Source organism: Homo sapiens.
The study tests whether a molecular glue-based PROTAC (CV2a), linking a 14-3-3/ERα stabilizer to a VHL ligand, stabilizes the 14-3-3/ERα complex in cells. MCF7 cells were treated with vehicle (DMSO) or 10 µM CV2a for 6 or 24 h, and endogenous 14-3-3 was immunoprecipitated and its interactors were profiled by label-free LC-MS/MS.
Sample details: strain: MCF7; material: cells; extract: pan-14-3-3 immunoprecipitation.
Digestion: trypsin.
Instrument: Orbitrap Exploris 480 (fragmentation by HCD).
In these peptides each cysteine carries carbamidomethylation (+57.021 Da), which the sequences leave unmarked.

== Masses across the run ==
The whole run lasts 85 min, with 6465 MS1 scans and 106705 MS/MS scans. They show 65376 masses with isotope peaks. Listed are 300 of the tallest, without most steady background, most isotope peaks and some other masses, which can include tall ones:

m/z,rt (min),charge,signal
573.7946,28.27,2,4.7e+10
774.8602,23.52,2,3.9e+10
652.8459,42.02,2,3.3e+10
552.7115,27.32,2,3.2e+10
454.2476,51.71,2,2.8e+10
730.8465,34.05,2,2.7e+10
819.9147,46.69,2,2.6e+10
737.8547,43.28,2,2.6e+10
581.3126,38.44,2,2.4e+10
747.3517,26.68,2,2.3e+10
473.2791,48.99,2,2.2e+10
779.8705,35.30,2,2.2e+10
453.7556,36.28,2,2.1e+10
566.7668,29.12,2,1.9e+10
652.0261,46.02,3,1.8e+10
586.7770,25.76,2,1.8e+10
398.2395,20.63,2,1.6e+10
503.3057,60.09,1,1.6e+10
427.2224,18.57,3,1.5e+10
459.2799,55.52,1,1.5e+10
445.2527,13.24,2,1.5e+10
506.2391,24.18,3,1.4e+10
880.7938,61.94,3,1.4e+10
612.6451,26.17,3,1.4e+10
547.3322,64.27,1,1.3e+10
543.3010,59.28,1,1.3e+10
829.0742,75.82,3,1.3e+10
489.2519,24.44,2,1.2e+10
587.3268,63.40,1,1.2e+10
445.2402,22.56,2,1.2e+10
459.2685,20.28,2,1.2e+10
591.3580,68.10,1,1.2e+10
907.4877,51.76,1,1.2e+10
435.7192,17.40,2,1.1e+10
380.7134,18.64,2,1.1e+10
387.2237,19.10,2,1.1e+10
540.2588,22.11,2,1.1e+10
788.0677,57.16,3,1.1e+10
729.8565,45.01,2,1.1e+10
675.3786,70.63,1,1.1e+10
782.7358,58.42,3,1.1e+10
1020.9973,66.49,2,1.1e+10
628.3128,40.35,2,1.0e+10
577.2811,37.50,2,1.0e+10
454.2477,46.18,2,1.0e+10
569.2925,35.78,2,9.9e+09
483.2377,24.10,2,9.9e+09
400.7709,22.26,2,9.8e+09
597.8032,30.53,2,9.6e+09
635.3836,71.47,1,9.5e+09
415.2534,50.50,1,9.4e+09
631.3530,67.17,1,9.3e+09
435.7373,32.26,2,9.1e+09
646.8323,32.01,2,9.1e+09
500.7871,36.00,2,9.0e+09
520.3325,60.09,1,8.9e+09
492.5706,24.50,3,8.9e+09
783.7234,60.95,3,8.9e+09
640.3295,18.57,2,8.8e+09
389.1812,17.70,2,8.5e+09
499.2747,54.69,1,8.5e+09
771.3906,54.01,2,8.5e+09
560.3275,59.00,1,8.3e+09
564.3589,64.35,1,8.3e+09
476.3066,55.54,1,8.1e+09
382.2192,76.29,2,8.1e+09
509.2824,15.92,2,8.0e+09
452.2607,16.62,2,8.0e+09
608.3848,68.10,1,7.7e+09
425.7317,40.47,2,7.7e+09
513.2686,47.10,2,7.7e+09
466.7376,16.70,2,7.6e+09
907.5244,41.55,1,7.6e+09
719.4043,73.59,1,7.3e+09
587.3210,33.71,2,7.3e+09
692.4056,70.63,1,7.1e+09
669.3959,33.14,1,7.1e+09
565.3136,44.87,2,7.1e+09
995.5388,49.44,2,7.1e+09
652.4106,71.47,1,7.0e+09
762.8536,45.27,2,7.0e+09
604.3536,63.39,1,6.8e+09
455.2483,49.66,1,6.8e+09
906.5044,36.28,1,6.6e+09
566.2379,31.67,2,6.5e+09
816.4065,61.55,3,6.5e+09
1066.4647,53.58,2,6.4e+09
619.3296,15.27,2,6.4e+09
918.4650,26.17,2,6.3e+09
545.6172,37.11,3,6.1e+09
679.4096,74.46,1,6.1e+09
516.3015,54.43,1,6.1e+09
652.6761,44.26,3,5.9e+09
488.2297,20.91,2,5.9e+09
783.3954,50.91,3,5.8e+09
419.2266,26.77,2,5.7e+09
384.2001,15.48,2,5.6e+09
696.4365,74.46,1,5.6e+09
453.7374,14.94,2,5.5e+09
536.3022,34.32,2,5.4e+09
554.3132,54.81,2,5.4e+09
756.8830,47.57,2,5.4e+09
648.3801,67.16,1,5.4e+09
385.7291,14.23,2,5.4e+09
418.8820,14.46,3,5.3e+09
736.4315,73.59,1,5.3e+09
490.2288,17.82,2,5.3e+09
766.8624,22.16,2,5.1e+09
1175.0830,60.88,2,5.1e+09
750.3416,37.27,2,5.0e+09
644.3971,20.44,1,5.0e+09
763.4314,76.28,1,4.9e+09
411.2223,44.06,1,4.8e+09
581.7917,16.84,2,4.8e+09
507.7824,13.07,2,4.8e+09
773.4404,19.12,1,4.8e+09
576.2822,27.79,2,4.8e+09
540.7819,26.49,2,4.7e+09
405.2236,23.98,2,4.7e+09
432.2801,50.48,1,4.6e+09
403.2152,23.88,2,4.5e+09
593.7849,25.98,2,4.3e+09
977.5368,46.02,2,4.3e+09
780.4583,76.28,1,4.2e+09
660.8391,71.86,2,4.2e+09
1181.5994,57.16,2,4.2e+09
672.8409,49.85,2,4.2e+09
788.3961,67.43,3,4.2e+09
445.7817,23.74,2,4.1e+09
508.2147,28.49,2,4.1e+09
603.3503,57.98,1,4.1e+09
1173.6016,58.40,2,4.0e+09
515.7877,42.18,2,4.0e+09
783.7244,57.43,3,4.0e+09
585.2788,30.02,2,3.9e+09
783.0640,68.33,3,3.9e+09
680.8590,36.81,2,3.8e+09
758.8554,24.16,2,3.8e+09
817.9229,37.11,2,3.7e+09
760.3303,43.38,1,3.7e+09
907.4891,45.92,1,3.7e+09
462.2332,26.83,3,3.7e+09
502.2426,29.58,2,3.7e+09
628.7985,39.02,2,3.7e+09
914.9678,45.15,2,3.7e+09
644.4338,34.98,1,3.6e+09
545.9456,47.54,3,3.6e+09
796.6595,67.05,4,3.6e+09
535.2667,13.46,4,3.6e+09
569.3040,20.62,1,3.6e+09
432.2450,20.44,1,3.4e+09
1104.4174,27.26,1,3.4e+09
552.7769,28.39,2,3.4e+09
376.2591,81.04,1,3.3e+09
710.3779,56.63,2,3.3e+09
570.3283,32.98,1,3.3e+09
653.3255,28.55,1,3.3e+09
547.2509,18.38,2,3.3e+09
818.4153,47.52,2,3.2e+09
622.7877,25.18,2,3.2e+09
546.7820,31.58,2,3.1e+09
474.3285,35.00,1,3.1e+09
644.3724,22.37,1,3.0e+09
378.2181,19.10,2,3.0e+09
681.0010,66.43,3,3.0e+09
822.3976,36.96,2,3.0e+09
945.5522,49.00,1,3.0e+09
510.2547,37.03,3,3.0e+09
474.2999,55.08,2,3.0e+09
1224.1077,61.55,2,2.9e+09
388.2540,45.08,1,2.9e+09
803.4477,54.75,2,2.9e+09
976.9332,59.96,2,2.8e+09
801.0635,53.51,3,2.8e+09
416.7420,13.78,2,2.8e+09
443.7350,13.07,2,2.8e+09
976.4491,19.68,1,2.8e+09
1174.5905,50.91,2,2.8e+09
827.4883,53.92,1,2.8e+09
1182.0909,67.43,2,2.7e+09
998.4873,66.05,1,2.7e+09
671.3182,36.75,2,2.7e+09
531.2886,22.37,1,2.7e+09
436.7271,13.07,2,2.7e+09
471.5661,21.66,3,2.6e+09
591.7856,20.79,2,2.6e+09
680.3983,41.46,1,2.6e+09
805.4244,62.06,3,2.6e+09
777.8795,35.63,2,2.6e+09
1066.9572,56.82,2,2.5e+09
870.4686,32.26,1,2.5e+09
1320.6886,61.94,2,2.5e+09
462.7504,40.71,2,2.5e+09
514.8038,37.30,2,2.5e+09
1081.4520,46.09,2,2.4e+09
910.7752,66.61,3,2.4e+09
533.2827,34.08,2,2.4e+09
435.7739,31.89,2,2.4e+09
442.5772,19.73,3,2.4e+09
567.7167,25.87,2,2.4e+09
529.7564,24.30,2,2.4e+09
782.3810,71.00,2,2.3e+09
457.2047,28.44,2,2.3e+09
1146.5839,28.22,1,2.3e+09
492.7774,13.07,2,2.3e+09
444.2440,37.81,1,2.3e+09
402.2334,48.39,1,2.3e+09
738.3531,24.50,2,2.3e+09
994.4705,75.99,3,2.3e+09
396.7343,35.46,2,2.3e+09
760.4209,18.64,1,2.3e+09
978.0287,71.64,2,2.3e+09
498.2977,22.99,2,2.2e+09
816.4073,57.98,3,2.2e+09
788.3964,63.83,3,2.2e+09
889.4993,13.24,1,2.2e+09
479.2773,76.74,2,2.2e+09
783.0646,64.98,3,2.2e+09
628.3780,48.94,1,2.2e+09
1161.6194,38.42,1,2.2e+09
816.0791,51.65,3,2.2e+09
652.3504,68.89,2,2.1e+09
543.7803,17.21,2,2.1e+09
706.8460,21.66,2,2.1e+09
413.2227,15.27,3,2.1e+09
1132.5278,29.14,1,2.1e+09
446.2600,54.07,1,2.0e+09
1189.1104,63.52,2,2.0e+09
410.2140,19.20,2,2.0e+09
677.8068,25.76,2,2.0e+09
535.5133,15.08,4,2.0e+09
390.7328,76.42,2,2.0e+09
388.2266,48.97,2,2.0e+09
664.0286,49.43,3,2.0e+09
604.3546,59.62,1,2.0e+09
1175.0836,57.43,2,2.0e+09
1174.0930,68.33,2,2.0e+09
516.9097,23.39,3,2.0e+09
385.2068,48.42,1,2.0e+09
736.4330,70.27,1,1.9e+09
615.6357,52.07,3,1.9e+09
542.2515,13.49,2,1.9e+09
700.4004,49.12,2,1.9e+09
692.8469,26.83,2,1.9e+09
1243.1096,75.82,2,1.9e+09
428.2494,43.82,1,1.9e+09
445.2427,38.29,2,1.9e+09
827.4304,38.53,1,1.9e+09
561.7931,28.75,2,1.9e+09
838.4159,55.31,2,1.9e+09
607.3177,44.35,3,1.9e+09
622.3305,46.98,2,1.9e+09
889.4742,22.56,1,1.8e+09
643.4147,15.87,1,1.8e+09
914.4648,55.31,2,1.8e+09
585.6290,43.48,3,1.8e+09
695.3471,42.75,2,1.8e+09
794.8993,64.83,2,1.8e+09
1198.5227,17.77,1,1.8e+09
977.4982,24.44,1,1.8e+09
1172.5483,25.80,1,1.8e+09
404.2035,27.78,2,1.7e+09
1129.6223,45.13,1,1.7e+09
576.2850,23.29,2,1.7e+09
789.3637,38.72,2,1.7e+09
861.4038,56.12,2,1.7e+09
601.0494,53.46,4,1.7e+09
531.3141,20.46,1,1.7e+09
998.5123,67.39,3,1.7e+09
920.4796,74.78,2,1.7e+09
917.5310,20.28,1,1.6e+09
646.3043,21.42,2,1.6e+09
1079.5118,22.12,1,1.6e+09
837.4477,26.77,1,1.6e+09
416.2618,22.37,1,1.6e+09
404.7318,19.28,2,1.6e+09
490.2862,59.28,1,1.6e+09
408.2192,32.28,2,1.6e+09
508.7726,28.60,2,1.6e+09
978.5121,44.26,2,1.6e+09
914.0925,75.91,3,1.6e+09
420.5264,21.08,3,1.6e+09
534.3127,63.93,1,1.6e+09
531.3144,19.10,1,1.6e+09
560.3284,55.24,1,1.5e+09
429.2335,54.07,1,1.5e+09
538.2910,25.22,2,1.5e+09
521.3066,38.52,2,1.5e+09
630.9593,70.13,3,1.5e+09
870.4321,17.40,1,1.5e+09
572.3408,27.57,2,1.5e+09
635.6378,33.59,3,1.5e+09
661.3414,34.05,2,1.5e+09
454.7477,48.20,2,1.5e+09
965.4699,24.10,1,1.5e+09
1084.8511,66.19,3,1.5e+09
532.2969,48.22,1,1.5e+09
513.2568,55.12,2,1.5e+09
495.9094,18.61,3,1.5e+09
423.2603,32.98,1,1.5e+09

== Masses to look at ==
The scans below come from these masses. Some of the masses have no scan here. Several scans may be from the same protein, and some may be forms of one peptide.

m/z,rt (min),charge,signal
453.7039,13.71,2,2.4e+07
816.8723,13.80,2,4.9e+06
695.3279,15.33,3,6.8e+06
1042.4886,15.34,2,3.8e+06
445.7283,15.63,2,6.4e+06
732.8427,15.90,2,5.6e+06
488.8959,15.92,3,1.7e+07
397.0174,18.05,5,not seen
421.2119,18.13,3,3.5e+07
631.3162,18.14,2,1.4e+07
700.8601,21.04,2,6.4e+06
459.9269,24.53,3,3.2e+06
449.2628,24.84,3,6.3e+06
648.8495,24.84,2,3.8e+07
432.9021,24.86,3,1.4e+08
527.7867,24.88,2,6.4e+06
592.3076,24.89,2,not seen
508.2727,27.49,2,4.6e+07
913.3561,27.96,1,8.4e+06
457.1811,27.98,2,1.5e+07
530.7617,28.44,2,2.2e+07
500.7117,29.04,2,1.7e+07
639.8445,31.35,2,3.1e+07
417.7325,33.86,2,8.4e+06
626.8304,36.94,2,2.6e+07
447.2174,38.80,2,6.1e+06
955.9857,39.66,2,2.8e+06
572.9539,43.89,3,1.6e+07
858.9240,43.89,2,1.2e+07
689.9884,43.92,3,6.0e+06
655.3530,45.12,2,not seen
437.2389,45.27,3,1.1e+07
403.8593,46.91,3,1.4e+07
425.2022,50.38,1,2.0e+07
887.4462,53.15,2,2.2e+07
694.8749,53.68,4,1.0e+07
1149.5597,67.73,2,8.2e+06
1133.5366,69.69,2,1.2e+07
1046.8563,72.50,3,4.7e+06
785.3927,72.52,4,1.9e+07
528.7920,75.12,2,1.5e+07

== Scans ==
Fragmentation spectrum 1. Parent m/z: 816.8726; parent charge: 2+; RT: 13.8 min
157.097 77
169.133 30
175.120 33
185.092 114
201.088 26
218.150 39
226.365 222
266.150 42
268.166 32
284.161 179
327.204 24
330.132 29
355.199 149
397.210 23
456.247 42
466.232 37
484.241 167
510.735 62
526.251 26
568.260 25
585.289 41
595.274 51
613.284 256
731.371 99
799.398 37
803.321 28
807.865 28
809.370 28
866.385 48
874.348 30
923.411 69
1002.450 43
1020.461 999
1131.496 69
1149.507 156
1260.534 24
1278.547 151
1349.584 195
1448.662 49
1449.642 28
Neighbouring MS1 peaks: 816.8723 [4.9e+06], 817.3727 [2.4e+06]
Proposed sequence: SPVAEEPGGGGSSSSEAK
Estimated confidence: confident
From: SH3 domain-binding protein 5-like (SH3BP5L, Q7L8J4)
Assigned peaks:
1020.461	y12
613.284	b6
1349.584	y15
284.161	b3
484.241	b5
1149.507	y13
1278.547	y14
355.199	b4
185.092	b2
157.097	a2
923.411	y11
1131.496	y13-H2O
510.735	y12^2
595.274	b6-H2O
1448.662	y16
866.385	y10
1002.450	y12-H2O
266.150	b3-H2O
456.247	a5
585.289	a6
218.150	y2
466.232	b5-H2O
268.166	int. PVA
330.132	int. AEE
807.865	p-H2O^2
809.370	y9
201.088	int. AE
526.251	int. PVAEE
327.204	a4
1260.534	y14-H2O
397.210	int. PVAE

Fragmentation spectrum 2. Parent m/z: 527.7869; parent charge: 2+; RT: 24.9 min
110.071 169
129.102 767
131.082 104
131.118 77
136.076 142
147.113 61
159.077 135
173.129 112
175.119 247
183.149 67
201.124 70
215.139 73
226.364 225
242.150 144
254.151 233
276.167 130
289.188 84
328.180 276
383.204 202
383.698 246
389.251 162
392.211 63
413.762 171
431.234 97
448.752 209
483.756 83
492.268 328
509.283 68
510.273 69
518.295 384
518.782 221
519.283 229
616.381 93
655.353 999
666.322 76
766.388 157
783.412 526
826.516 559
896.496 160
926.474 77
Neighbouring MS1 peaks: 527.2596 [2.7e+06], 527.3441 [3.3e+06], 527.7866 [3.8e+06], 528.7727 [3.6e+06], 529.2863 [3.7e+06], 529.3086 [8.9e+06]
Proposed sequence: ASLQHEITR
Estimated confidence: confident
From: Unconventional myosin-Va (MYO5A, Q9Y4I1)
Assigned peaks:
655.353	y5
783.412	y6
518.295	y4
492.268	y8^2
328.180	y5^2
175.119	y1
383.698	y6-NH3^2
254.151	b3-H2O
519.283	p-H2O^2 isotope
518.782	p-H2O^2
448.752	y7^2
383.204	y6-H2O^2
110.071	imm(H)
389.251	y3
896.496	y7
766.388	y6-NH3
242.150	int. LQ
159.077	b2
276.167	y2
173.129	int. SL-CO
131.082	a2
483.756	y8-NH3^2
666.322	b6
215.139	int. IT
201.124	int. SL
392.211	y6^2

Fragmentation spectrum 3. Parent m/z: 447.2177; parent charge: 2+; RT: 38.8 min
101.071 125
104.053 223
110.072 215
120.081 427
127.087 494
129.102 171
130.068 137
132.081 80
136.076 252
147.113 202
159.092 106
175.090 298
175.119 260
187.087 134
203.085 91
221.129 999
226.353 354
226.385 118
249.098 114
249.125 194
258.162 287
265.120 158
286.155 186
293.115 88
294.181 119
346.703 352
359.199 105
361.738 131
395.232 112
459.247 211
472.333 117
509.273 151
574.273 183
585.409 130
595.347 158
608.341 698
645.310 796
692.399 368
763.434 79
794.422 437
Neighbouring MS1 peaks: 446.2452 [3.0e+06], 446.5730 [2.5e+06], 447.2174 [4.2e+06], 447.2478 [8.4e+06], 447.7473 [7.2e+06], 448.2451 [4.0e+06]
Proposed sequence: TFADFHR
Estimated confidence: fairly confident
From: Lysophosphatidylcholine acyltransferase 1 (LPCAT1, Q8NF37)
Assigned peaks:
221.129	a2
645.310	y5
120.081	imm(F)
175.119	y1
110.072	imm(H)
459.247	y3
249.125	b2
574.273	y4

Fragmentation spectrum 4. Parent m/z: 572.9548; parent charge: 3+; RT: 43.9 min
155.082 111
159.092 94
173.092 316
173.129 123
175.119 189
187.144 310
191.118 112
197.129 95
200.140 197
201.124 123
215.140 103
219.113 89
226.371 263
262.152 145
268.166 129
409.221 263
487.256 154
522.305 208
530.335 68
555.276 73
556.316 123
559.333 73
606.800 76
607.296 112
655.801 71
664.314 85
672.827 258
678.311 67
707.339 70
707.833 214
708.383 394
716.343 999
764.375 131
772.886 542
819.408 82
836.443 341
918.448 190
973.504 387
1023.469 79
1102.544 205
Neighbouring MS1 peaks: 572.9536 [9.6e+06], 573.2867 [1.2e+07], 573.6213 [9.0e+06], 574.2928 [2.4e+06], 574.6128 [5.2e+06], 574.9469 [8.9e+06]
Proposed sequence: ATLSNQEHQWLFSR
Estimated confidence: confident
From: Rho guanine nucleotide exchange factor 5 (ARHGEF5, Q12774)
Assigned peaks:
716.343	y11^2
772.886	y12^2
708.383	y5
973.504	y7
836.443	y6
173.092	b2
187.144	int. TL-CO
409.221	y3
672.827	y10^2
707.833	y11-NH3^2
522.305	y4
1102.544	y8
175.119	y1
487.256	b5
262.152	y2
764.375	y12-NH3^2
268.166	b3-H2O
201.124	int. LS
173.129	int. LS-CO
607.296	y9-NH3^2
155.082	b2-H2O
215.140	int. TL
197.129	int. TL-H2O
159.092	imm(W)
664.314	y10-NH3^2
606.800	y9-H2O^2
707.339	y11-H2O^2

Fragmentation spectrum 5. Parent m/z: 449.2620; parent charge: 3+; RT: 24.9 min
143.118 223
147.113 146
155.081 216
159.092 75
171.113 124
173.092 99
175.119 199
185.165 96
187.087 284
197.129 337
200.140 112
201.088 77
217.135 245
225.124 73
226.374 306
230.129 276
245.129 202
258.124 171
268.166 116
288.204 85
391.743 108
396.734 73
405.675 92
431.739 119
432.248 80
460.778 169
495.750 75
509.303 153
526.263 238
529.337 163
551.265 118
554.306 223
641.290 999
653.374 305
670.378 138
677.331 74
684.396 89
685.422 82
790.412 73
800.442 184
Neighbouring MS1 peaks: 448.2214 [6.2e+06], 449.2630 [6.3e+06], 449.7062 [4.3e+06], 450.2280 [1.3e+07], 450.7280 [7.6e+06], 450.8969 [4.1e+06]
Proposed sequence: GLASPPPGGALRPR
Estimated confidence: fairly confident
From: Proline-rich transmembrane protein 3 (PRRT3, Q5FWE3)
Assigned peaks:
143.118	a2
175.119	y1
460.778	y9^2
509.303	y10^2
171.113	b2

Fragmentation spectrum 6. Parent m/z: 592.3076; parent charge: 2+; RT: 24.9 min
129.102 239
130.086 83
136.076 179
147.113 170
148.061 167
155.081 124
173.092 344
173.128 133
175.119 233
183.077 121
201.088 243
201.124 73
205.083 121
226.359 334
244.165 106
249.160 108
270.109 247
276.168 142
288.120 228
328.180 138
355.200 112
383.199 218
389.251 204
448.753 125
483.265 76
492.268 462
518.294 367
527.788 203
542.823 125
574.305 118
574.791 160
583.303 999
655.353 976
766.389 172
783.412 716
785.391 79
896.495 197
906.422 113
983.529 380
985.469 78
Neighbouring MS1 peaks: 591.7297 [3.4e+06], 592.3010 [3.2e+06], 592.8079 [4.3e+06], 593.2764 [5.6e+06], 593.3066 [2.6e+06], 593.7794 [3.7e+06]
Against scan 2, the neutral mass is about 129.04 Da heavier. Shared peaks include that scan's y3, y4, y5, y5^2, y6, y7, y7^2 and y8^2. Shifted by that mass: scan 2's b2 to 288.120 (b3 here).
Proposed sequence: EASLQHEITR
Estimated confidence: confident
From: Unconventional myosin-Va (MYO5A, Q9Y4I1)
Assigned peaks:
583.303	p-H2O^2
655.353	y5
783.412	y6
492.268	y8^2
983.529	y8
518.294	y4
173.092	a2
270.109	b3-H2O
201.088	b2
175.119	y1
288.120	b3
389.251	y3
527.788	y9^2
896.495	y7
766.389	y6-NH3
276.168	y2
328.180	y5^2
173.128	int. SL-CO
448.753	y7^2
183.077	b2-H2O
483.265	y8-H2O^2
201.124	int. SL

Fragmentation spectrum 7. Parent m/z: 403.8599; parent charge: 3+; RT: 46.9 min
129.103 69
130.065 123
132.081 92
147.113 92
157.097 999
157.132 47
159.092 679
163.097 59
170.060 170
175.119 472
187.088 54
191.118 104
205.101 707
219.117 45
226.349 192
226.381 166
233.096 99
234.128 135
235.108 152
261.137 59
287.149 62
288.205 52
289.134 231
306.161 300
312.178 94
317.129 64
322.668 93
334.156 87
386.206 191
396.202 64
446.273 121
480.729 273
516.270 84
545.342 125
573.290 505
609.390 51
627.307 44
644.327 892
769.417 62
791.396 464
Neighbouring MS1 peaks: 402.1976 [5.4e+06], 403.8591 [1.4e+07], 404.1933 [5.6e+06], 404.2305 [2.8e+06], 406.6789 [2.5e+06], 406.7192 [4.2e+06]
Proposed sequence: TMWFAGGFHR
Estimated confidence: confident
From: Lysophosphatidylcholine acyltransferase 1 (LPCAT1, Q8NF37)
Assigned peaks:
644.327	y6
205.101	a2
159.092	imm(W)
573.290	y5
175.119	y1
791.396	y7
306.161	int. WF-CO
480.729	y8-NH3^2
233.096	b2
312.178	y2
322.668	y6^2
334.156	int. WF
516.270	y4
396.202	y7^2
287.149	y5^2
627.307	y6-NH3

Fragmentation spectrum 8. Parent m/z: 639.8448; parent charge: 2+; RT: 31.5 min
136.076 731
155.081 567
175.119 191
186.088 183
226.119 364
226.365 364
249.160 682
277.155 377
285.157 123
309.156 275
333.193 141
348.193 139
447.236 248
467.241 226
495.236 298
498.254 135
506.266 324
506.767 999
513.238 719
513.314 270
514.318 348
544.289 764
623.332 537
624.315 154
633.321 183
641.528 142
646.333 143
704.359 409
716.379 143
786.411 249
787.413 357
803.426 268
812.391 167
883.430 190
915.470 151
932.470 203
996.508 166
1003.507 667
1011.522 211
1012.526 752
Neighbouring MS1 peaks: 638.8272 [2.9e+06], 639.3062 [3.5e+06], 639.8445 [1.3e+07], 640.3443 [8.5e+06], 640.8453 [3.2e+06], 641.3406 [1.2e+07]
Proposed sequence: GPLPQASDPAVAR
Estimated confidence: fairly confident
From: Rho guanine nucleotide exchange factor 5 (ARHGEF5, Q12774)
Assigned peaks:
155.081	b2
506.266	y10^2
513.314	y5
786.411	y8
1011.522	y10
175.119	y1

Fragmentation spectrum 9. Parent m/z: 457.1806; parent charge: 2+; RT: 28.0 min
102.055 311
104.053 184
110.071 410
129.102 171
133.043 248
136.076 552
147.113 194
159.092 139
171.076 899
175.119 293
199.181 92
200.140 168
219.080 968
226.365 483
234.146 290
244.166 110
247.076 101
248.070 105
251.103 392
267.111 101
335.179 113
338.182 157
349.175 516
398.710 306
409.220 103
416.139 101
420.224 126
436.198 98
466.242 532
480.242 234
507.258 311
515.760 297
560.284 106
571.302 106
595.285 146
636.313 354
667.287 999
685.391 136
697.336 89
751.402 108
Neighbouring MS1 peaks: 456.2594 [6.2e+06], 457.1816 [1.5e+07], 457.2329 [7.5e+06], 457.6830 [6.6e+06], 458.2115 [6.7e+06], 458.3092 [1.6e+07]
Proposed sequence: DMCSWSK
Estimated confidence: confident
From: Unconventional myosin-Va (MYO5A, Q9Y4I1)
Assigned peaks:
667.287	y5
219.080	a2
507.258	y4
234.146	y2
133.043	imm(C(cam))
147.113	y1
104.053	imm(M)
129.102	y1-H2O
159.092	imm(W)
420.224	y3
247.076	b2
Likely also present: HEVPPHVYAVTEGAYR [z=4] - y1 175.119, b2 267.111, y2 338.182, y3 409.220, y4 466.242, b5 560.284, y5 595.285

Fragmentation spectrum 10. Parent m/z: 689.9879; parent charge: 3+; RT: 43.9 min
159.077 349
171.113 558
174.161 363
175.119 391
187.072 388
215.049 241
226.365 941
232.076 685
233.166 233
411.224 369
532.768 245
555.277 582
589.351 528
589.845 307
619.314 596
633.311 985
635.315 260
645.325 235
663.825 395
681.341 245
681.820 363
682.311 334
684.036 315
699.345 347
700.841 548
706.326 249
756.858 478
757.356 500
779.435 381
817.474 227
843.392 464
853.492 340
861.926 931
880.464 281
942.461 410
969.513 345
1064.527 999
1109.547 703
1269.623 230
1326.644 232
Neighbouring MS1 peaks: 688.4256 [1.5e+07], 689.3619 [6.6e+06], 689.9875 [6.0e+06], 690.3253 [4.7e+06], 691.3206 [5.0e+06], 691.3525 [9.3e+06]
Proposed sequence: ACNPLDAGPMVVHCSAGVGR
Estimated confidence: confident
From: Receptor-type tyrosine-protein phosphatase F (PTPRF, P10586)
Assigned peaks:
861.926	y17^2
232.076	b2
757.356	y15^2 isotope
756.858	y15^2
843.392	y8
942.461	y9
663.825	y13^2
175.119	y1
681.820	b13^2
699.345	y14^2
635.315	y12^2
706.326	y7
1326.644	y13
1269.623	y12

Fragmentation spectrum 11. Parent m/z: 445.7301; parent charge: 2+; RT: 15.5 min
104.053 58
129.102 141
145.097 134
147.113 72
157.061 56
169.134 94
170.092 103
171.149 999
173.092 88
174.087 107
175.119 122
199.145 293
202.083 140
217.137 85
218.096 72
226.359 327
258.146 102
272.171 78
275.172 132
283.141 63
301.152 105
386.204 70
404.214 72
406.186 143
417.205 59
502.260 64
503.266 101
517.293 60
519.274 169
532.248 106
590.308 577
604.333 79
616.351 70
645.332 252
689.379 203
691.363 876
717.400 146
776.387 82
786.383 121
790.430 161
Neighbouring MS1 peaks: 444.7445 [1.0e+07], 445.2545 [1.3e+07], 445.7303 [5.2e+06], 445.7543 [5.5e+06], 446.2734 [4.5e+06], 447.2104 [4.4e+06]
Proposed sequence: NSVAIACR
Estimated confidence: confident
From: Histone deacetylase 7 (HDAC7, Q8WUI4)
Assigned peaks:
590.308	y5
689.379	y6
519.274	y4
406.186	y3
202.083	b2
175.119	y1
174.087	a2
301.152	b3
258.146	int. SVA
283.141	b3-H2O

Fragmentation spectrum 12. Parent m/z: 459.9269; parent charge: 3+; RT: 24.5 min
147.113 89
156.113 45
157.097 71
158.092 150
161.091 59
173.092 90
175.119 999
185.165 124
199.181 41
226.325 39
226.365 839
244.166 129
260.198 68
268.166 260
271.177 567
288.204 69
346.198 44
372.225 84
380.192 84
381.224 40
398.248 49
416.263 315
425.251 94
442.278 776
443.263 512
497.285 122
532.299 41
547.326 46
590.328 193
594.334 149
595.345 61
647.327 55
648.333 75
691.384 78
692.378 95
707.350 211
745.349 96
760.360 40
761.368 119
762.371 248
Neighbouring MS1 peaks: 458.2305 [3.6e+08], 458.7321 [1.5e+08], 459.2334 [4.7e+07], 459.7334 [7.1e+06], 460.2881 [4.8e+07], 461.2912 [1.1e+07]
Proposed sequence: IHEPLPPPPPQR
Estimated confidence: confident
From: Rho guanine nucleotide exchange factor 5 (ARHGEF5, Q12774)
Assigned peaks:
175.119	y1
590.328	b5
158.092	y1-NH3
594.334	y5
497.285	y4
380.192	b3
691.384	y6
346.198	y6^2

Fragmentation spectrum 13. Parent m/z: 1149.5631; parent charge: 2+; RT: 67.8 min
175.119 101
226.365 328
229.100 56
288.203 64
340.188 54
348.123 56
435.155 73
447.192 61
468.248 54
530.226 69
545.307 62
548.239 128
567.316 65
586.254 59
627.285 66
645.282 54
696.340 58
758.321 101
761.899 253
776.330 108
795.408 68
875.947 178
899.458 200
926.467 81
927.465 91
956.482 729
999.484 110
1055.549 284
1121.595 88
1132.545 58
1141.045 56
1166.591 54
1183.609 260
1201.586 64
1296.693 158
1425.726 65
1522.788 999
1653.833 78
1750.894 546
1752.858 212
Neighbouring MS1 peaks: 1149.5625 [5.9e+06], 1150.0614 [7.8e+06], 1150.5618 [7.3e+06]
Proposed sequence: LSMDTPMPELQVGPQEQELR
Estimated confidence: confident
From: Histone deacetylase 7 (HDAC7, Q8WUI4)
Assigned peaks:
1522.788	y13
956.482	y8
1750.894	y15
1055.549	y9
1183.609	y10
761.899	y13^2
899.458	y7
875.947	y15^2
1296.693	y11
548.239	b5
776.330	b7
175.119	y1
758.321	b7-H2O
926.467	y16^2
1653.833	y14
435.155	int. SMDT
530.226	b5-H2O
627.285	b6-H2O
567.316	int. PELQV
1425.726	y12
288.203	y2
545.307	y4
447.192	b4
696.340	int. PMPELQ
348.123	int. MDT
229.100	int. PM
1141.045	p-NH3^2
340.188	int. PEL
1166.591	y10-NH3
468.248	int. PELQ

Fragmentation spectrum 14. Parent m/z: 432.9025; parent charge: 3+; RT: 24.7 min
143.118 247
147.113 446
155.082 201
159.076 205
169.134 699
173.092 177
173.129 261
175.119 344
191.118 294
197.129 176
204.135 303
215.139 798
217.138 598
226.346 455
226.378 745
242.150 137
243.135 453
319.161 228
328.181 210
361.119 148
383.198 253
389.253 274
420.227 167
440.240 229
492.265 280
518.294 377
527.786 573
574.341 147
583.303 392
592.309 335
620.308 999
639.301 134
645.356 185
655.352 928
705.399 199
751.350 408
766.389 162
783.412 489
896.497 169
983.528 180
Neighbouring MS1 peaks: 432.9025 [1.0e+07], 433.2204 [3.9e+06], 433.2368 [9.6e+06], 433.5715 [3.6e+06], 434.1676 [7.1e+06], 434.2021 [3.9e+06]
Against scan 6, the neutral mass is about 113.09 Da heavier. The peaks in common include that scan's y4, y5, y5^2, y6, y7, y8, y8^2 and y9^2.
Proposed sequence: IEASLQHEITR
Estimated confidence: confident
From: Unconventional myosin-Va (MYO5A, Q9Y4I1)
Assigned peaks:
655.352	y5
215.139	a2
527.786	y9^2
783.412	y6
243.135	b2
583.303	y10-H2O^2
518.294	y4
175.119	y1
592.309	y10^2
492.265	y8^2
389.253	y3
440.240	y7-NH3^2
328.181	y5^2
159.076	int. AS
983.528	y8
896.497	y7
766.389	y6-NH3
242.150	int. LQ

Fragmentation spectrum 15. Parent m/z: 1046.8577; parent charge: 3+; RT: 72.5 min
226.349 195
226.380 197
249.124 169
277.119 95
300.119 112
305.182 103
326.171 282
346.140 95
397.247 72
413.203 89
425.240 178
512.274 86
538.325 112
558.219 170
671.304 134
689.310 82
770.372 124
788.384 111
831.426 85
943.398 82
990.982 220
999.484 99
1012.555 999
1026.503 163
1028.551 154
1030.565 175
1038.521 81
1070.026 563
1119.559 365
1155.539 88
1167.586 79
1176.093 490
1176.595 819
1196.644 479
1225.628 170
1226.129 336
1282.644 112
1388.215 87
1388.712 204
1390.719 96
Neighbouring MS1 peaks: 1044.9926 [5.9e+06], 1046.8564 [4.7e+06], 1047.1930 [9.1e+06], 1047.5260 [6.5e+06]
Proposed sequence: EFSPDLVLVSAGFDAAEGHPAPLGGYHVSAK
Estimated confidence: fairly confident
From: Histone deacetylase 7 (HDAC7, Q8WUI4)
Assigned peaks:
1176.595	y24^2 isotope
1070.026	y22^2
1176.093	y24^2
1196.644	y12
1119.559	y23^2
1226.129	y25^2 isotope
326.171	int. PDL
990.982	y20^2
1388.712	y28^2 isotope
425.240	int. PDLV
1225.628	y25^2
558.219	b5-H2O
249.124	a2
1026.503	y21^2
1028.551	y10
671.304	b6-H2O
770.372	b7-H2O
300.119	int. SPD
538.325	int. PDLVL
788.384	b7
305.182	y3
1390.719	y14
277.119	b2
346.140	b3-H2O
413.203	int. SPDL
1388.215	y28^2
831.426	y17^2
689.310	b6
1167.586	y24-NH3^2

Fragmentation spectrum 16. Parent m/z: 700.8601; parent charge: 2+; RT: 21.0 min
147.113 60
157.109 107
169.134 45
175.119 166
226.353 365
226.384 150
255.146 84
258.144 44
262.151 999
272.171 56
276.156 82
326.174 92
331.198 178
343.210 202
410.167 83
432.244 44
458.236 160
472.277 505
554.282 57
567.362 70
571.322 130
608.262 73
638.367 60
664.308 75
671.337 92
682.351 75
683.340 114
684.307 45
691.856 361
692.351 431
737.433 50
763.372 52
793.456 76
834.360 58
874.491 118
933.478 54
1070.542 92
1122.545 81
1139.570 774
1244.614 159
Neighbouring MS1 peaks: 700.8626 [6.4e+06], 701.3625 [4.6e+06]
Proposed sequence: RPSILPEGSSDSR
Estimated confidence: fairly confident
From: Rho guanine nucleotide exchange factor 5 (ARHGEF5, Q12774)
Assigned peaks:
262.151	y2
1139.570	b11
692.351	p-NH3^2
691.856	p-H2O^2
175.119	y1
1244.614	y12
157.109	y1-H2O
1122.545	b11-NH3
793.456	b7
608.262	y6
567.362	b5
834.360	y8

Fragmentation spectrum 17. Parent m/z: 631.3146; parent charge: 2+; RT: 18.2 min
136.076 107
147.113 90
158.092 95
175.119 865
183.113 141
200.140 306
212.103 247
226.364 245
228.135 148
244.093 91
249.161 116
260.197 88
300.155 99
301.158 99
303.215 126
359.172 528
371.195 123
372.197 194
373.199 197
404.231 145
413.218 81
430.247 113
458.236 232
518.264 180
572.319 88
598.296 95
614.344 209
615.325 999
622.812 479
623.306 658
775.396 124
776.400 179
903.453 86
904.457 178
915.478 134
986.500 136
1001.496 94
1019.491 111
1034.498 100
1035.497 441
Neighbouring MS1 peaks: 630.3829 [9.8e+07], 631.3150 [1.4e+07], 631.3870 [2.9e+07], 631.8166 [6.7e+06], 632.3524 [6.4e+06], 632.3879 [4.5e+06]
Proposed sequence: QVMQDELDRK
Estimated confidence: confident
From: Unconventional myosin-Va (MYO5A, Q9Y4I1)
Assigned peaks:
359.172	b3
200.140	a2
228.135	b2
303.215	y2
775.396	y6
1034.498	y8
147.113	y1
903.453	y7

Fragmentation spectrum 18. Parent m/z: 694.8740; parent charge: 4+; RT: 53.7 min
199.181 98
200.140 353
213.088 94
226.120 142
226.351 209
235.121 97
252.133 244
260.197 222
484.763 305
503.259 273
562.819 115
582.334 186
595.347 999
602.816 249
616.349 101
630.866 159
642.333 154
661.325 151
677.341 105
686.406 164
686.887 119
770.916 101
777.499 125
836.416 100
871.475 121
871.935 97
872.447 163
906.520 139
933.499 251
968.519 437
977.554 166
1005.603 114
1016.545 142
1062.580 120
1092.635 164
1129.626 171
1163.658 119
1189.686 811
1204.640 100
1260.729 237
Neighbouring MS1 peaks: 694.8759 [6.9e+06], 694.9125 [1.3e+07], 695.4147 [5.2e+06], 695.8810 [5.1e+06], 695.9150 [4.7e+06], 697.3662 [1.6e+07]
Proposed sequence: YNKPLPPTPDLPQPHLPPISAPGSSR
Estimated confidence: fairly confident
From: Rho guanine nucleotide exchange factor 5 (ARHGEF5, Q12774)
Assigned peaks:
968.519	y10
484.763	y10^2
503.259	b4
933.499	y18^2
252.133	b4^2
661.325	y7
226.120	int. APG
871.475	y9
616.349	b5
770.916	y15^2
Likely also present: KAPSDLYQIILK [z=2] - b2 200.140, y2 260.197, y8 1005.603, b9 1016.545, y9 1092.635, b10 1129.626, y10 1189.686, y11 1260.729

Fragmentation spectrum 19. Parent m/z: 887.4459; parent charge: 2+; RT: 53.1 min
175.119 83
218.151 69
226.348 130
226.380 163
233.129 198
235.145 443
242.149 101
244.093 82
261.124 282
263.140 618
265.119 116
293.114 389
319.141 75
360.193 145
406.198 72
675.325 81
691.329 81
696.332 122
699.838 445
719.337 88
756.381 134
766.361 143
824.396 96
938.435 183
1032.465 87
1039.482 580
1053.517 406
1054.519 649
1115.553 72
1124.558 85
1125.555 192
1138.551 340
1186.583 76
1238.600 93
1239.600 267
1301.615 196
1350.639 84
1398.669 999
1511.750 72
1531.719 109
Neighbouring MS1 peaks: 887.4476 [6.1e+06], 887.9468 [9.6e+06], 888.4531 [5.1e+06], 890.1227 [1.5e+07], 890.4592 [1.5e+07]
Proposed sequence: VYLPYVTNQTYQER
Estimated confidence: confident
From: Rho guanine nucleotide exchange factor 5 (ARHGEF5, Q12774)
Assigned peaks:
1398.669	y11
263.140	b2
1039.482	y8
699.838	y11^2
235.145	a2
1138.551	y9
261.124	int. PY
233.129	int. PY-CO
1301.615	y10
938.435	y7
360.193	int. PYV
756.381	y12^2
696.332	y5
265.119	int. TY
824.396	y6
175.119	y1
691.329	y11-NH3^2
1511.750	y12

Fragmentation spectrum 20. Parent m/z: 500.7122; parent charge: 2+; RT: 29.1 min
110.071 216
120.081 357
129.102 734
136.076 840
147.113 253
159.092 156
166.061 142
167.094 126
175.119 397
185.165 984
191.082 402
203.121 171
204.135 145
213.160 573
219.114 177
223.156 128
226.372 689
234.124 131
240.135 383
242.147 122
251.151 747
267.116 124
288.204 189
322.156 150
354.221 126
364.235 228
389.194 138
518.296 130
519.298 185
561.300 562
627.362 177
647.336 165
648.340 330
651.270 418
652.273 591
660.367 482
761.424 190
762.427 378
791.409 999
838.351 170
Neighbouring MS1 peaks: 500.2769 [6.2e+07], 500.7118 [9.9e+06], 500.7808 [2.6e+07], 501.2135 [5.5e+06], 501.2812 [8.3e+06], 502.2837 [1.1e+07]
Proposed sequence: YWGCMQR
Estimated confidence: fairly confident
From: Histone deacetylase 7 (HDAC7, Q8WUI4)
Assigned peaks:
136.076	imm(Y)
651.270	y5
175.119	y1
159.092	imm(W)
322.156	a2

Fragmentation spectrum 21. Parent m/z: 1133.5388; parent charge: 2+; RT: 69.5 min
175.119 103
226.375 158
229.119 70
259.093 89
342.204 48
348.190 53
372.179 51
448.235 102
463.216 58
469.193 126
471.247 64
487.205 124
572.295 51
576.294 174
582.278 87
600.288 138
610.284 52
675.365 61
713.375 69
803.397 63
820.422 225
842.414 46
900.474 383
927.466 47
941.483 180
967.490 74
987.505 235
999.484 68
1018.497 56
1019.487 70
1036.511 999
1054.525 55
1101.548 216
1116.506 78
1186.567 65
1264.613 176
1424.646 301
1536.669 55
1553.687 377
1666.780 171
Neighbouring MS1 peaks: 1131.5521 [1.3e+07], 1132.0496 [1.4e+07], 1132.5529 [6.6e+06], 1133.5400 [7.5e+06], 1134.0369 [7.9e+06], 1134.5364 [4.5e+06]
Proposed sequence: EELDLLECYNSPQVQCLR
Estimated confidence: fairly confident
From: Rho guanine nucleotide exchange factor 5 (ARHGEF5, Q12774)
Assigned peaks:
900.474	y7
1553.687	y12
1424.646	y11
987.505	y8
1101.548	y9
1264.613	y10
576.294	y4
1666.780	y13
600.288	b5
469.193	b4-H2O
487.205	b4
175.119	y1
448.235	y3
259.093	b2
582.278	b5-H2O
229.119	int. LD
713.375	b6
471.247	int. ELDL
675.365	y5
1536.669	y12-NH3
372.179	b3
572.295	a5
342.204	int. LDL
842.414	b7

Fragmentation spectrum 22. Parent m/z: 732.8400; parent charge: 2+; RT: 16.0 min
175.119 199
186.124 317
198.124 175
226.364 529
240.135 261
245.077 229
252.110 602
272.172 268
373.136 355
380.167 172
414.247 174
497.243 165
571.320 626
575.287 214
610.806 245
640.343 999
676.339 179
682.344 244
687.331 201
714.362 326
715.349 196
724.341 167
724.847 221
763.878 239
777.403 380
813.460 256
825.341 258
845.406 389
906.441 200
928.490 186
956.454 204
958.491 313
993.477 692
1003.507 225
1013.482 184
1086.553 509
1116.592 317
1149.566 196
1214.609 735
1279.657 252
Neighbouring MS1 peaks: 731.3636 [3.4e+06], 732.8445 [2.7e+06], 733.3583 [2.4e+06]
Proposed sequence: DEAGVSEHPEAPAR
Estimated confidence: confident
From: Rho guanine nucleotide exchange factor 5 (ARHGEF5, Q12774)
Assigned peaks:
640.343	y6
993.477	y9
777.403	y7
373.136	b4
240.135	int. APA
825.341	b8
610.806	y12^2
245.077	b2
575.287	y11^2
906.441	y8
175.119	y1
1149.566	y11
414.247	y4
497.243	y9^2

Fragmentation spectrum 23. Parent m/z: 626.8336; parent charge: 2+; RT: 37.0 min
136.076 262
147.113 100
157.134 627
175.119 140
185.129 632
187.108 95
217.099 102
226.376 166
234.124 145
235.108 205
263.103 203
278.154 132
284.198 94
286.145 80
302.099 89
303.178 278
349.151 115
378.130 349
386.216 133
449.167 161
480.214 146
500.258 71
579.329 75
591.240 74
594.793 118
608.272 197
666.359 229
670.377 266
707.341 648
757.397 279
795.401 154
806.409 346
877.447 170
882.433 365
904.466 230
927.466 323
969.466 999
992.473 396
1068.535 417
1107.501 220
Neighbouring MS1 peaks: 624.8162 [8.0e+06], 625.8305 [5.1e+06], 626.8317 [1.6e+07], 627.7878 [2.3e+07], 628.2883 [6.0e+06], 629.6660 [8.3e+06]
Proposed sequence: ALVSSESYLQR
Estimated confidence: confident
From: Rho guanine nucleotide exchange factor 5 (ARHGEF5, Q12774)
Assigned peaks:
969.466	y8
185.129	b2
157.134	a2
1068.535	y9
882.433	y7
303.178	y2
136.076	imm(Y)
666.359	y5
795.401	y6
175.119	y1
187.108	int. VS
284.198	b3
579.329	y4
Likely also present: FDDAVVQSDMK [z=2] - y1 147.113, b2 263.103, y2 278.154, b3 378.130, b4 449.167, y4 480.214, y5 608.272, y6 707.341, y7 806.409, y8 877.447, y9 992.473, y10 1107.501

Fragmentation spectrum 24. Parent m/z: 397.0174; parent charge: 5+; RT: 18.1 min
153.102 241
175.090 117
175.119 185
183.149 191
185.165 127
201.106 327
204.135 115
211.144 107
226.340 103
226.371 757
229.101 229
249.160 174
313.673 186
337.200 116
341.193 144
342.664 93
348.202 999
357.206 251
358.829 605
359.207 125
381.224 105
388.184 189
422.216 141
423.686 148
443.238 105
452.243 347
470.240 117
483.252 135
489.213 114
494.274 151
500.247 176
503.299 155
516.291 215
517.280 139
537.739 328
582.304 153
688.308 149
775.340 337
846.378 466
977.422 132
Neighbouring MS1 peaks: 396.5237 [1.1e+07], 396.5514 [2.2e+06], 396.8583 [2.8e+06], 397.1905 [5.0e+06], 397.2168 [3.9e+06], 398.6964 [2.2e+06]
Proposed sequence: QHSHPPPLALGSGLHAPHK
Estimated confidence: tentative
From: Rho guanine nucleotide exchange factor 5 (ARHGEF5, Q12774), if the peptide is right
Assigned peaks:
452.243	y9^2
483.252	b9^2
381.224	y3
443.238	y9-H2O^2
342.664	b6^2
Likely also present: LPMASSMEHGK [z=3] - y2 204.135, b2 211.144, y3 341.193, y6 688.308, y7 775.340, y8 846.378, y9 977.422

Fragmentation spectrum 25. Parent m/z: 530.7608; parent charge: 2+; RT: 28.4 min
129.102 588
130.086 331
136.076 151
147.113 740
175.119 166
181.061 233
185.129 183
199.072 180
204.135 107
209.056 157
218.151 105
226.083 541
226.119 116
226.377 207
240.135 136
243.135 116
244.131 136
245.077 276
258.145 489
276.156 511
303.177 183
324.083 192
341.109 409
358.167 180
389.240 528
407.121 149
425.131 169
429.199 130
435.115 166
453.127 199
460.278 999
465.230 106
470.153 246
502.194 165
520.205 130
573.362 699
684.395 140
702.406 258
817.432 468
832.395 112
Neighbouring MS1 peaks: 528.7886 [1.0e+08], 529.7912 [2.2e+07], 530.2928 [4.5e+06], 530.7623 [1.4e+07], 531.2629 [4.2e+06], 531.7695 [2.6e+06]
Proposed sequence: ENDELALEK
Estimated confidence: confident
From: Rho guanine nucleotide exchange factor 5 (ARHGEF5, Q12774)
Assigned peaks:
460.278	y4
147.113	y1
573.362	y5
129.102	y1-H2O
226.083	b2-H2O
389.240	y3
276.156	y2
258.145	y2-H2O
817.432	y7
341.109	b3-H2O
130.086	y1-NH3
245.077	int. DE
702.406	y6
470.153	b4-H2O
185.129	int. LA
684.395	y6-H2O
429.199	int. DELA
243.135	int. EL

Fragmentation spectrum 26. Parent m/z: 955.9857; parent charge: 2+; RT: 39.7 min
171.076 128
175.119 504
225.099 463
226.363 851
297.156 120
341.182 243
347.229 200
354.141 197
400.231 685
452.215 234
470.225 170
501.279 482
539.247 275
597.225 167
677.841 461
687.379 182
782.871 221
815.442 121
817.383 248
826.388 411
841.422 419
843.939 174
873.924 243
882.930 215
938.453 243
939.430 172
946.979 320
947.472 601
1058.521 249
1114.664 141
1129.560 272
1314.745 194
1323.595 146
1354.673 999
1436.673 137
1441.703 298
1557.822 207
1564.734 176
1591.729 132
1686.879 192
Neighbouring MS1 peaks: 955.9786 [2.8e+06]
Proposed sequence: SHENEAEALRGEIQSLK
Estimated confidence: confident
From: Unconventional myosin-Va (MYO5A, Q9Y4I1)
Assigned peaks:
947.472	p-NH3^2
225.099	b2
826.388	b15^2
946.979	p-H2O^2
817.383	b15-H2O^2
873.924	b16-H2O^2
782.871	b14^2
882.930	b16^2
1557.822	y14
347.229	y3
354.141	b3
1314.745	y12
1686.879	y15
1564.734	b14
843.939	y15^2
597.225	b5
1323.595	b12
1114.664	y10
1436.673	b13

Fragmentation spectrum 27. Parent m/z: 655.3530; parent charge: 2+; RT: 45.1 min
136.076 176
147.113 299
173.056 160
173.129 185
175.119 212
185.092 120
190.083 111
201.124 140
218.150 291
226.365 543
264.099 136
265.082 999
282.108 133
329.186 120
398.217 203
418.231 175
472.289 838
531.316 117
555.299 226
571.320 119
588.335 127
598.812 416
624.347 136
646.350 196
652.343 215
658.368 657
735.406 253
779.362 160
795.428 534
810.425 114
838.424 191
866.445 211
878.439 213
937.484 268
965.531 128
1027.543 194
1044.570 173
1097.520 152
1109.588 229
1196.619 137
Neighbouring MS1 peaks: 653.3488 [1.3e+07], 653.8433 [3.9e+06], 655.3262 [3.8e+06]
Proposed sequence: LSGSGLHWPLSR
Estimated confidence: confident
From: Histone deacetylase 7 (HDAC7, Q8WUI4)
Assigned peaks:
472.289	y4
658.368	y5
795.428	y6
598.812	y11^2
1109.588	y10
555.299	y10^2
652.343	b7
175.119	y1
398.217	y6^2
646.350	p-H2O^2
838.424	b8
173.129	a2
201.124	b2
1196.619	y11
624.347	a7
965.531	y8
810.425	a8
Likely also present: NPCAMFAAGEIK [z=2] - y1 147.113, y6 588.335, y7 735.406, y8 866.445, y9 937.484, y10 1097.520

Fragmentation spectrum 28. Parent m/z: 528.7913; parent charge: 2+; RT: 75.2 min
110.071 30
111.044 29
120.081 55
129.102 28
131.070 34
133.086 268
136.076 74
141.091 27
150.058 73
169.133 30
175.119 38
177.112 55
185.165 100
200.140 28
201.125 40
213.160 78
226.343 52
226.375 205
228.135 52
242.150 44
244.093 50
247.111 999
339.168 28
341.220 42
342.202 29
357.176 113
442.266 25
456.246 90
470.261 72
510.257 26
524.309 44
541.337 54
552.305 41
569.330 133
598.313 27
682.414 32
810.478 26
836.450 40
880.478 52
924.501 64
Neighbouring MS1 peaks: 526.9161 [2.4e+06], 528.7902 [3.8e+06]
Proposed sequence: VLENILQPM
Estimated confidence: confident
From: Unconventional myosin-Va (MYO5A, Q9Y4I1)
Assigned peaks:
247.111	y2
569.330	b5
357.176	int. LEN
185.165	a2
456.246	b4
213.160	b2
150.058	y1
470.261	int. LENI
541.337	a5
228.135	int. NI
244.093	int. EN
242.150	int. LQ
341.220	int. NIL
552.305	b5-NH3
682.414	b6
342.202	b3
200.140	int. NI-CO
339.168	int. LEN-H2O
810.478	b7

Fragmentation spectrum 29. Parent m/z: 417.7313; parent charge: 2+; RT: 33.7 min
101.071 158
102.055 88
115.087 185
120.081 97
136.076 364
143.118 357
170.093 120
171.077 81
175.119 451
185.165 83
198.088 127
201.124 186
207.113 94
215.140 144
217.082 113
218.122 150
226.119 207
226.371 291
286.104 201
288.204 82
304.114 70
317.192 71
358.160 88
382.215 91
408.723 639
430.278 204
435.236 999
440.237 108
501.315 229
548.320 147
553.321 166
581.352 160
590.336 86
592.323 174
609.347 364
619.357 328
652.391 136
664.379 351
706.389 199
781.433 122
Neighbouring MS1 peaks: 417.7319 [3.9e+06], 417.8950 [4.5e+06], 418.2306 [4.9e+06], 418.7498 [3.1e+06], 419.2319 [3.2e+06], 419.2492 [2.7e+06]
Proposed sequence: GASAM(+15.99)LLR
Estimated confidence: fairly confident
From: Solute carrier family 25 member 48 (SLC25A48, Q6ZT89)
Assigned peaks:
408.723	p-H2O^2
175.119	y1
619.357	y5
706.389	y6
101.071	a2
548.320	y4
198.088	b3-H2O
288.204	y2

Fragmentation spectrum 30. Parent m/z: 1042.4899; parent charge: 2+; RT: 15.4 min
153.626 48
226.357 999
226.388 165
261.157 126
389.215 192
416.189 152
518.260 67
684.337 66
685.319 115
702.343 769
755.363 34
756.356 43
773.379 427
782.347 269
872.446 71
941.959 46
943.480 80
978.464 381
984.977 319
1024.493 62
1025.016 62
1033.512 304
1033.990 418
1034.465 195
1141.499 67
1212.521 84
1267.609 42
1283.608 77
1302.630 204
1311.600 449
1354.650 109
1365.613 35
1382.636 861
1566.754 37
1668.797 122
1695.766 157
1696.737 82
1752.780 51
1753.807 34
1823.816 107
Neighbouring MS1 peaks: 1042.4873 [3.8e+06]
Proposed sequence: DSGRPPGDSSGQAVAPSEGANK
Estimated confidence: confident
From: Rho guanine nucleotide exchange factor 5 (ARHGEF5, Q12774)
Assigned peaks:
1382.636	b15
702.343	y7
1311.600	b14
773.379	y8
1033.990	p-NH3^2
984.977	y21^2
782.347	b8
1302.630	y14
389.215	y4
1695.766	b18
416.189	b4
261.157	y2
1668.797	y18
685.319	y7-NH3
1823.816	b20
1212.521	b13
943.480	y10
1283.608	a14
872.446	y9
518.260	y5
1141.499	b12
684.337	y7-H2O
1752.780	b19
756.356	y8-NH3
1365.613	b15-NH3
755.363	y8-H2O

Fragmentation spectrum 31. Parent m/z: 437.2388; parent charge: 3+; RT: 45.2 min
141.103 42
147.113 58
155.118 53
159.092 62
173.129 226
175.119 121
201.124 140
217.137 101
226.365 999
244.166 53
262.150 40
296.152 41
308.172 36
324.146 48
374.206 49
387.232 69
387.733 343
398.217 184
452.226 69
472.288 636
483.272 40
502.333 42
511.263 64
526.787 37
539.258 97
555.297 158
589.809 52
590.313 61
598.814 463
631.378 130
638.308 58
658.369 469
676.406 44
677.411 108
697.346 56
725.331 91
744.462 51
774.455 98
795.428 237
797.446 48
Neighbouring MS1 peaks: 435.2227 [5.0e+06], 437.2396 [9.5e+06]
The same neutral mass as scan 27, at another charge and at about the same time. Recurring here: scan 27's b2, y1, y4, y5, y6, y6^2, y10^2 and y11^2.
Proposed sequence: LSGSGLHWPLSR
Estimated confidence: confident
From: Histone deacetylase 7 (HDAC7, Q8WUI4)
Assigned peaks:
472.288	y4
658.369	y5
598.814	y11^2
795.428	y6
173.129	a2
398.217	y6^2
555.297	y10^2
201.124	b2
175.119	y1
159.092	imm(W)
590.313	y11-H2O^2 isotope
589.809	y11-H2O^2
324.146	int. HW
296.152	int. HW-CO
483.272	y8^2
262.150	y2
526.787	y9^2
308.172	int. GLH

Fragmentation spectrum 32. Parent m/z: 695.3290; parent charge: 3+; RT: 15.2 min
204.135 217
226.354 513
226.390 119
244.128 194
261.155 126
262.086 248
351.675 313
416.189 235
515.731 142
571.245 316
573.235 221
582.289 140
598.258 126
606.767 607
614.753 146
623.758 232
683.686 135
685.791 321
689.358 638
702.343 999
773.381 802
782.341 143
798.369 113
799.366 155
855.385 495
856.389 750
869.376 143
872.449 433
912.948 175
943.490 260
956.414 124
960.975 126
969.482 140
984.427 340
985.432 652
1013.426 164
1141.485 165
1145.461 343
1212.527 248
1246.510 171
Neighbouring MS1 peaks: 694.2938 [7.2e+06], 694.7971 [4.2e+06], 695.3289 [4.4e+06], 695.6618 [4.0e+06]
Same neutral mass as scan 30, in a different charge state and at about the same time. The peaks in common include scan 30's b8, b12, b13, y2, y7, y8, y9 and y10.
Proposed sequence: DSGRPPGDSSGQAVAPSEGANK
Estimated confidence: confident
From: Rho guanine nucleotide exchange factor 5 (ARHGEF5, Q12774)
Assigned peaks:
702.343	y7
773.381	y8
985.432	a11
606.767	b13^2
872.449	y9
571.245	b12^2
351.675	y7^2
943.490	y10
1212.527	b13
416.189	b4
244.128	y2-NH3
912.948	y19^2
1141.485	b12
1013.426	b11
869.376	b9
782.341	b8
261.155	y2
598.258	b13-NH3^2
956.414	b10
Likely also present: AATCEGSESSGFGK [z=2] - y2 204.135, y6 582.289, y8 798.369, y9 855.385, y10 984.427

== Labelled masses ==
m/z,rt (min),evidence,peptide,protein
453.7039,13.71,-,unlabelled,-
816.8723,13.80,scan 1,SPVAEEPGGGGSSSSEAK,SH3BP5L
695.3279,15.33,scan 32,DSGRPPGDSSGQAVAPSEGANK,ARHGEF5
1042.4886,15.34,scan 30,DSGRPPGDSSGQAVAPSEGANK,ARHGEF5
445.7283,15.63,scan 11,NSVAIACR,HDAC7
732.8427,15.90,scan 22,DEAGVSEHPEAPAR,ARHGEF5
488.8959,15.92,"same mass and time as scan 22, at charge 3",DEAGVSEHPEAPAR,ARHGEF5
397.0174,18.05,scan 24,QHSHPPPLALGSGLHAPHK (uncertain),"ARHGEF5, if the peptide is right"
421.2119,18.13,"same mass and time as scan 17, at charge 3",QVMQDELDRK,MYO5A
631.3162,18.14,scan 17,QVMQDELDRK,MYO5A
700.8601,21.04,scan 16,RPSILPEGSSDSR,ARHGEF5
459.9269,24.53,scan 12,IHEPLPPPPPQR,ARHGEF5
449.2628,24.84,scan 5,GLASPPPGGALRPR,PRRT3
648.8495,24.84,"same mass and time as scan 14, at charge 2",IEASLQHEITR,MYO5A
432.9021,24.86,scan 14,IEASLQHEITR,MYO5A
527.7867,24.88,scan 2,ASLQHEITR,MYO5A
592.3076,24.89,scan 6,EASLQHEITR,MYO5A
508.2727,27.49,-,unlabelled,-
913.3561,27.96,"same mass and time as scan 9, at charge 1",DMCSWSK,MYO5A
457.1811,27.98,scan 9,DMCSWSK,MYO5A
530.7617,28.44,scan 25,ENDELALEK,ARHGEF5
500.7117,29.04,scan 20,YWGCMQR,HDAC7
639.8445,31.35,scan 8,GPLPQASDPAVAR,ARHGEF5
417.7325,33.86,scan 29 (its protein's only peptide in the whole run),GASAM(+15.99)LLR,SLC25A48 (rests on one peptide)
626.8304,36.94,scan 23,ALVSSESYLQR,ARHGEF5
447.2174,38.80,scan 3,TFADFHR,LPCAT1
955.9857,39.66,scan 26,SHENEAEALRGEIQSLK,MYO5A
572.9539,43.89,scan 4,ATLSNQEHQWLFSR,ARHGEF5
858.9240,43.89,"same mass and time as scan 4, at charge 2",ATLSNQEHQWLFSR,ARHGEF5
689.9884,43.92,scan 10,ACNPLDAGPMVVHCSAGVGR,PTPRF
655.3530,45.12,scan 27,LSGSGLHWPLSR,HDAC7
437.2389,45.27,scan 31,LSGSGLHWPLSR,HDAC7
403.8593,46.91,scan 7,TMWFAGGFHR,LPCAT1
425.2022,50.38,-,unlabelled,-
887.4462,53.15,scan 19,VYLPYVTNQTYQER,ARHGEF5
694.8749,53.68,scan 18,YNKPLPPTPDLPQPHLPPISAPGSSR,ARHGEF5
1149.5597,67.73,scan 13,LSMDTPMPELQVGPQEQELR,HDAC7
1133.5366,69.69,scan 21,EELDLLECYNSPQVQCLR,ARHGEF5
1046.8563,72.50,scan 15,EFSPDLVLVSAGFDAAEGHPAPLGGYHVSAK,HDAC7
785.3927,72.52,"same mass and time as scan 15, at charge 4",EFSPDLVLVSAGFDAAEGHPAPLGGYHVSAK,HDAC7
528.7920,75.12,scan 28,VLENILQPM,MYO5A

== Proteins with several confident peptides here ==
- Scans 2, 6, 9, 14, 17, 26 and 28: 7 peptides of Unconventional myosin-Va (MYO5A, Q9Y4I1). These scans cover residues 1170-1179, 1359-1375, 1397-1407, 1616-1624 and 1709-1715 of its 1855 residues.
- Scans 3 and 7: 2 peptides of Lysophosphatidylcholine acyltransferase 1 (LPCAT1, Q8NF37). These scans cover residues 105-114 and 472-478 of its 534 residues.
- Scans 4, 8, 12, 16, 18, 19, 21, 22, 23, 25, 30 and 32: 11 peptides of Rho guanine nucleotide exchange factor 5 (ARHGEF5, Q12774). These scans cover residues 721-732, 774-786, 809-834, 952-965, 1010-1031, 1042-1054, 1133-1143, 1208-1221, 1263-1276, 1502-1519 and 1525-1533 of its 1597 residues. Scan 24 may belong here too.
- Scans 11, 13, 15, 20, 27 and 31: 5 peptides of Histone deacetylase 7 (HDAC7, Q8WUI4). These scans cover residues 48-67, 344-355, 683-690, 788-818 and 894-900 of its 952 residues.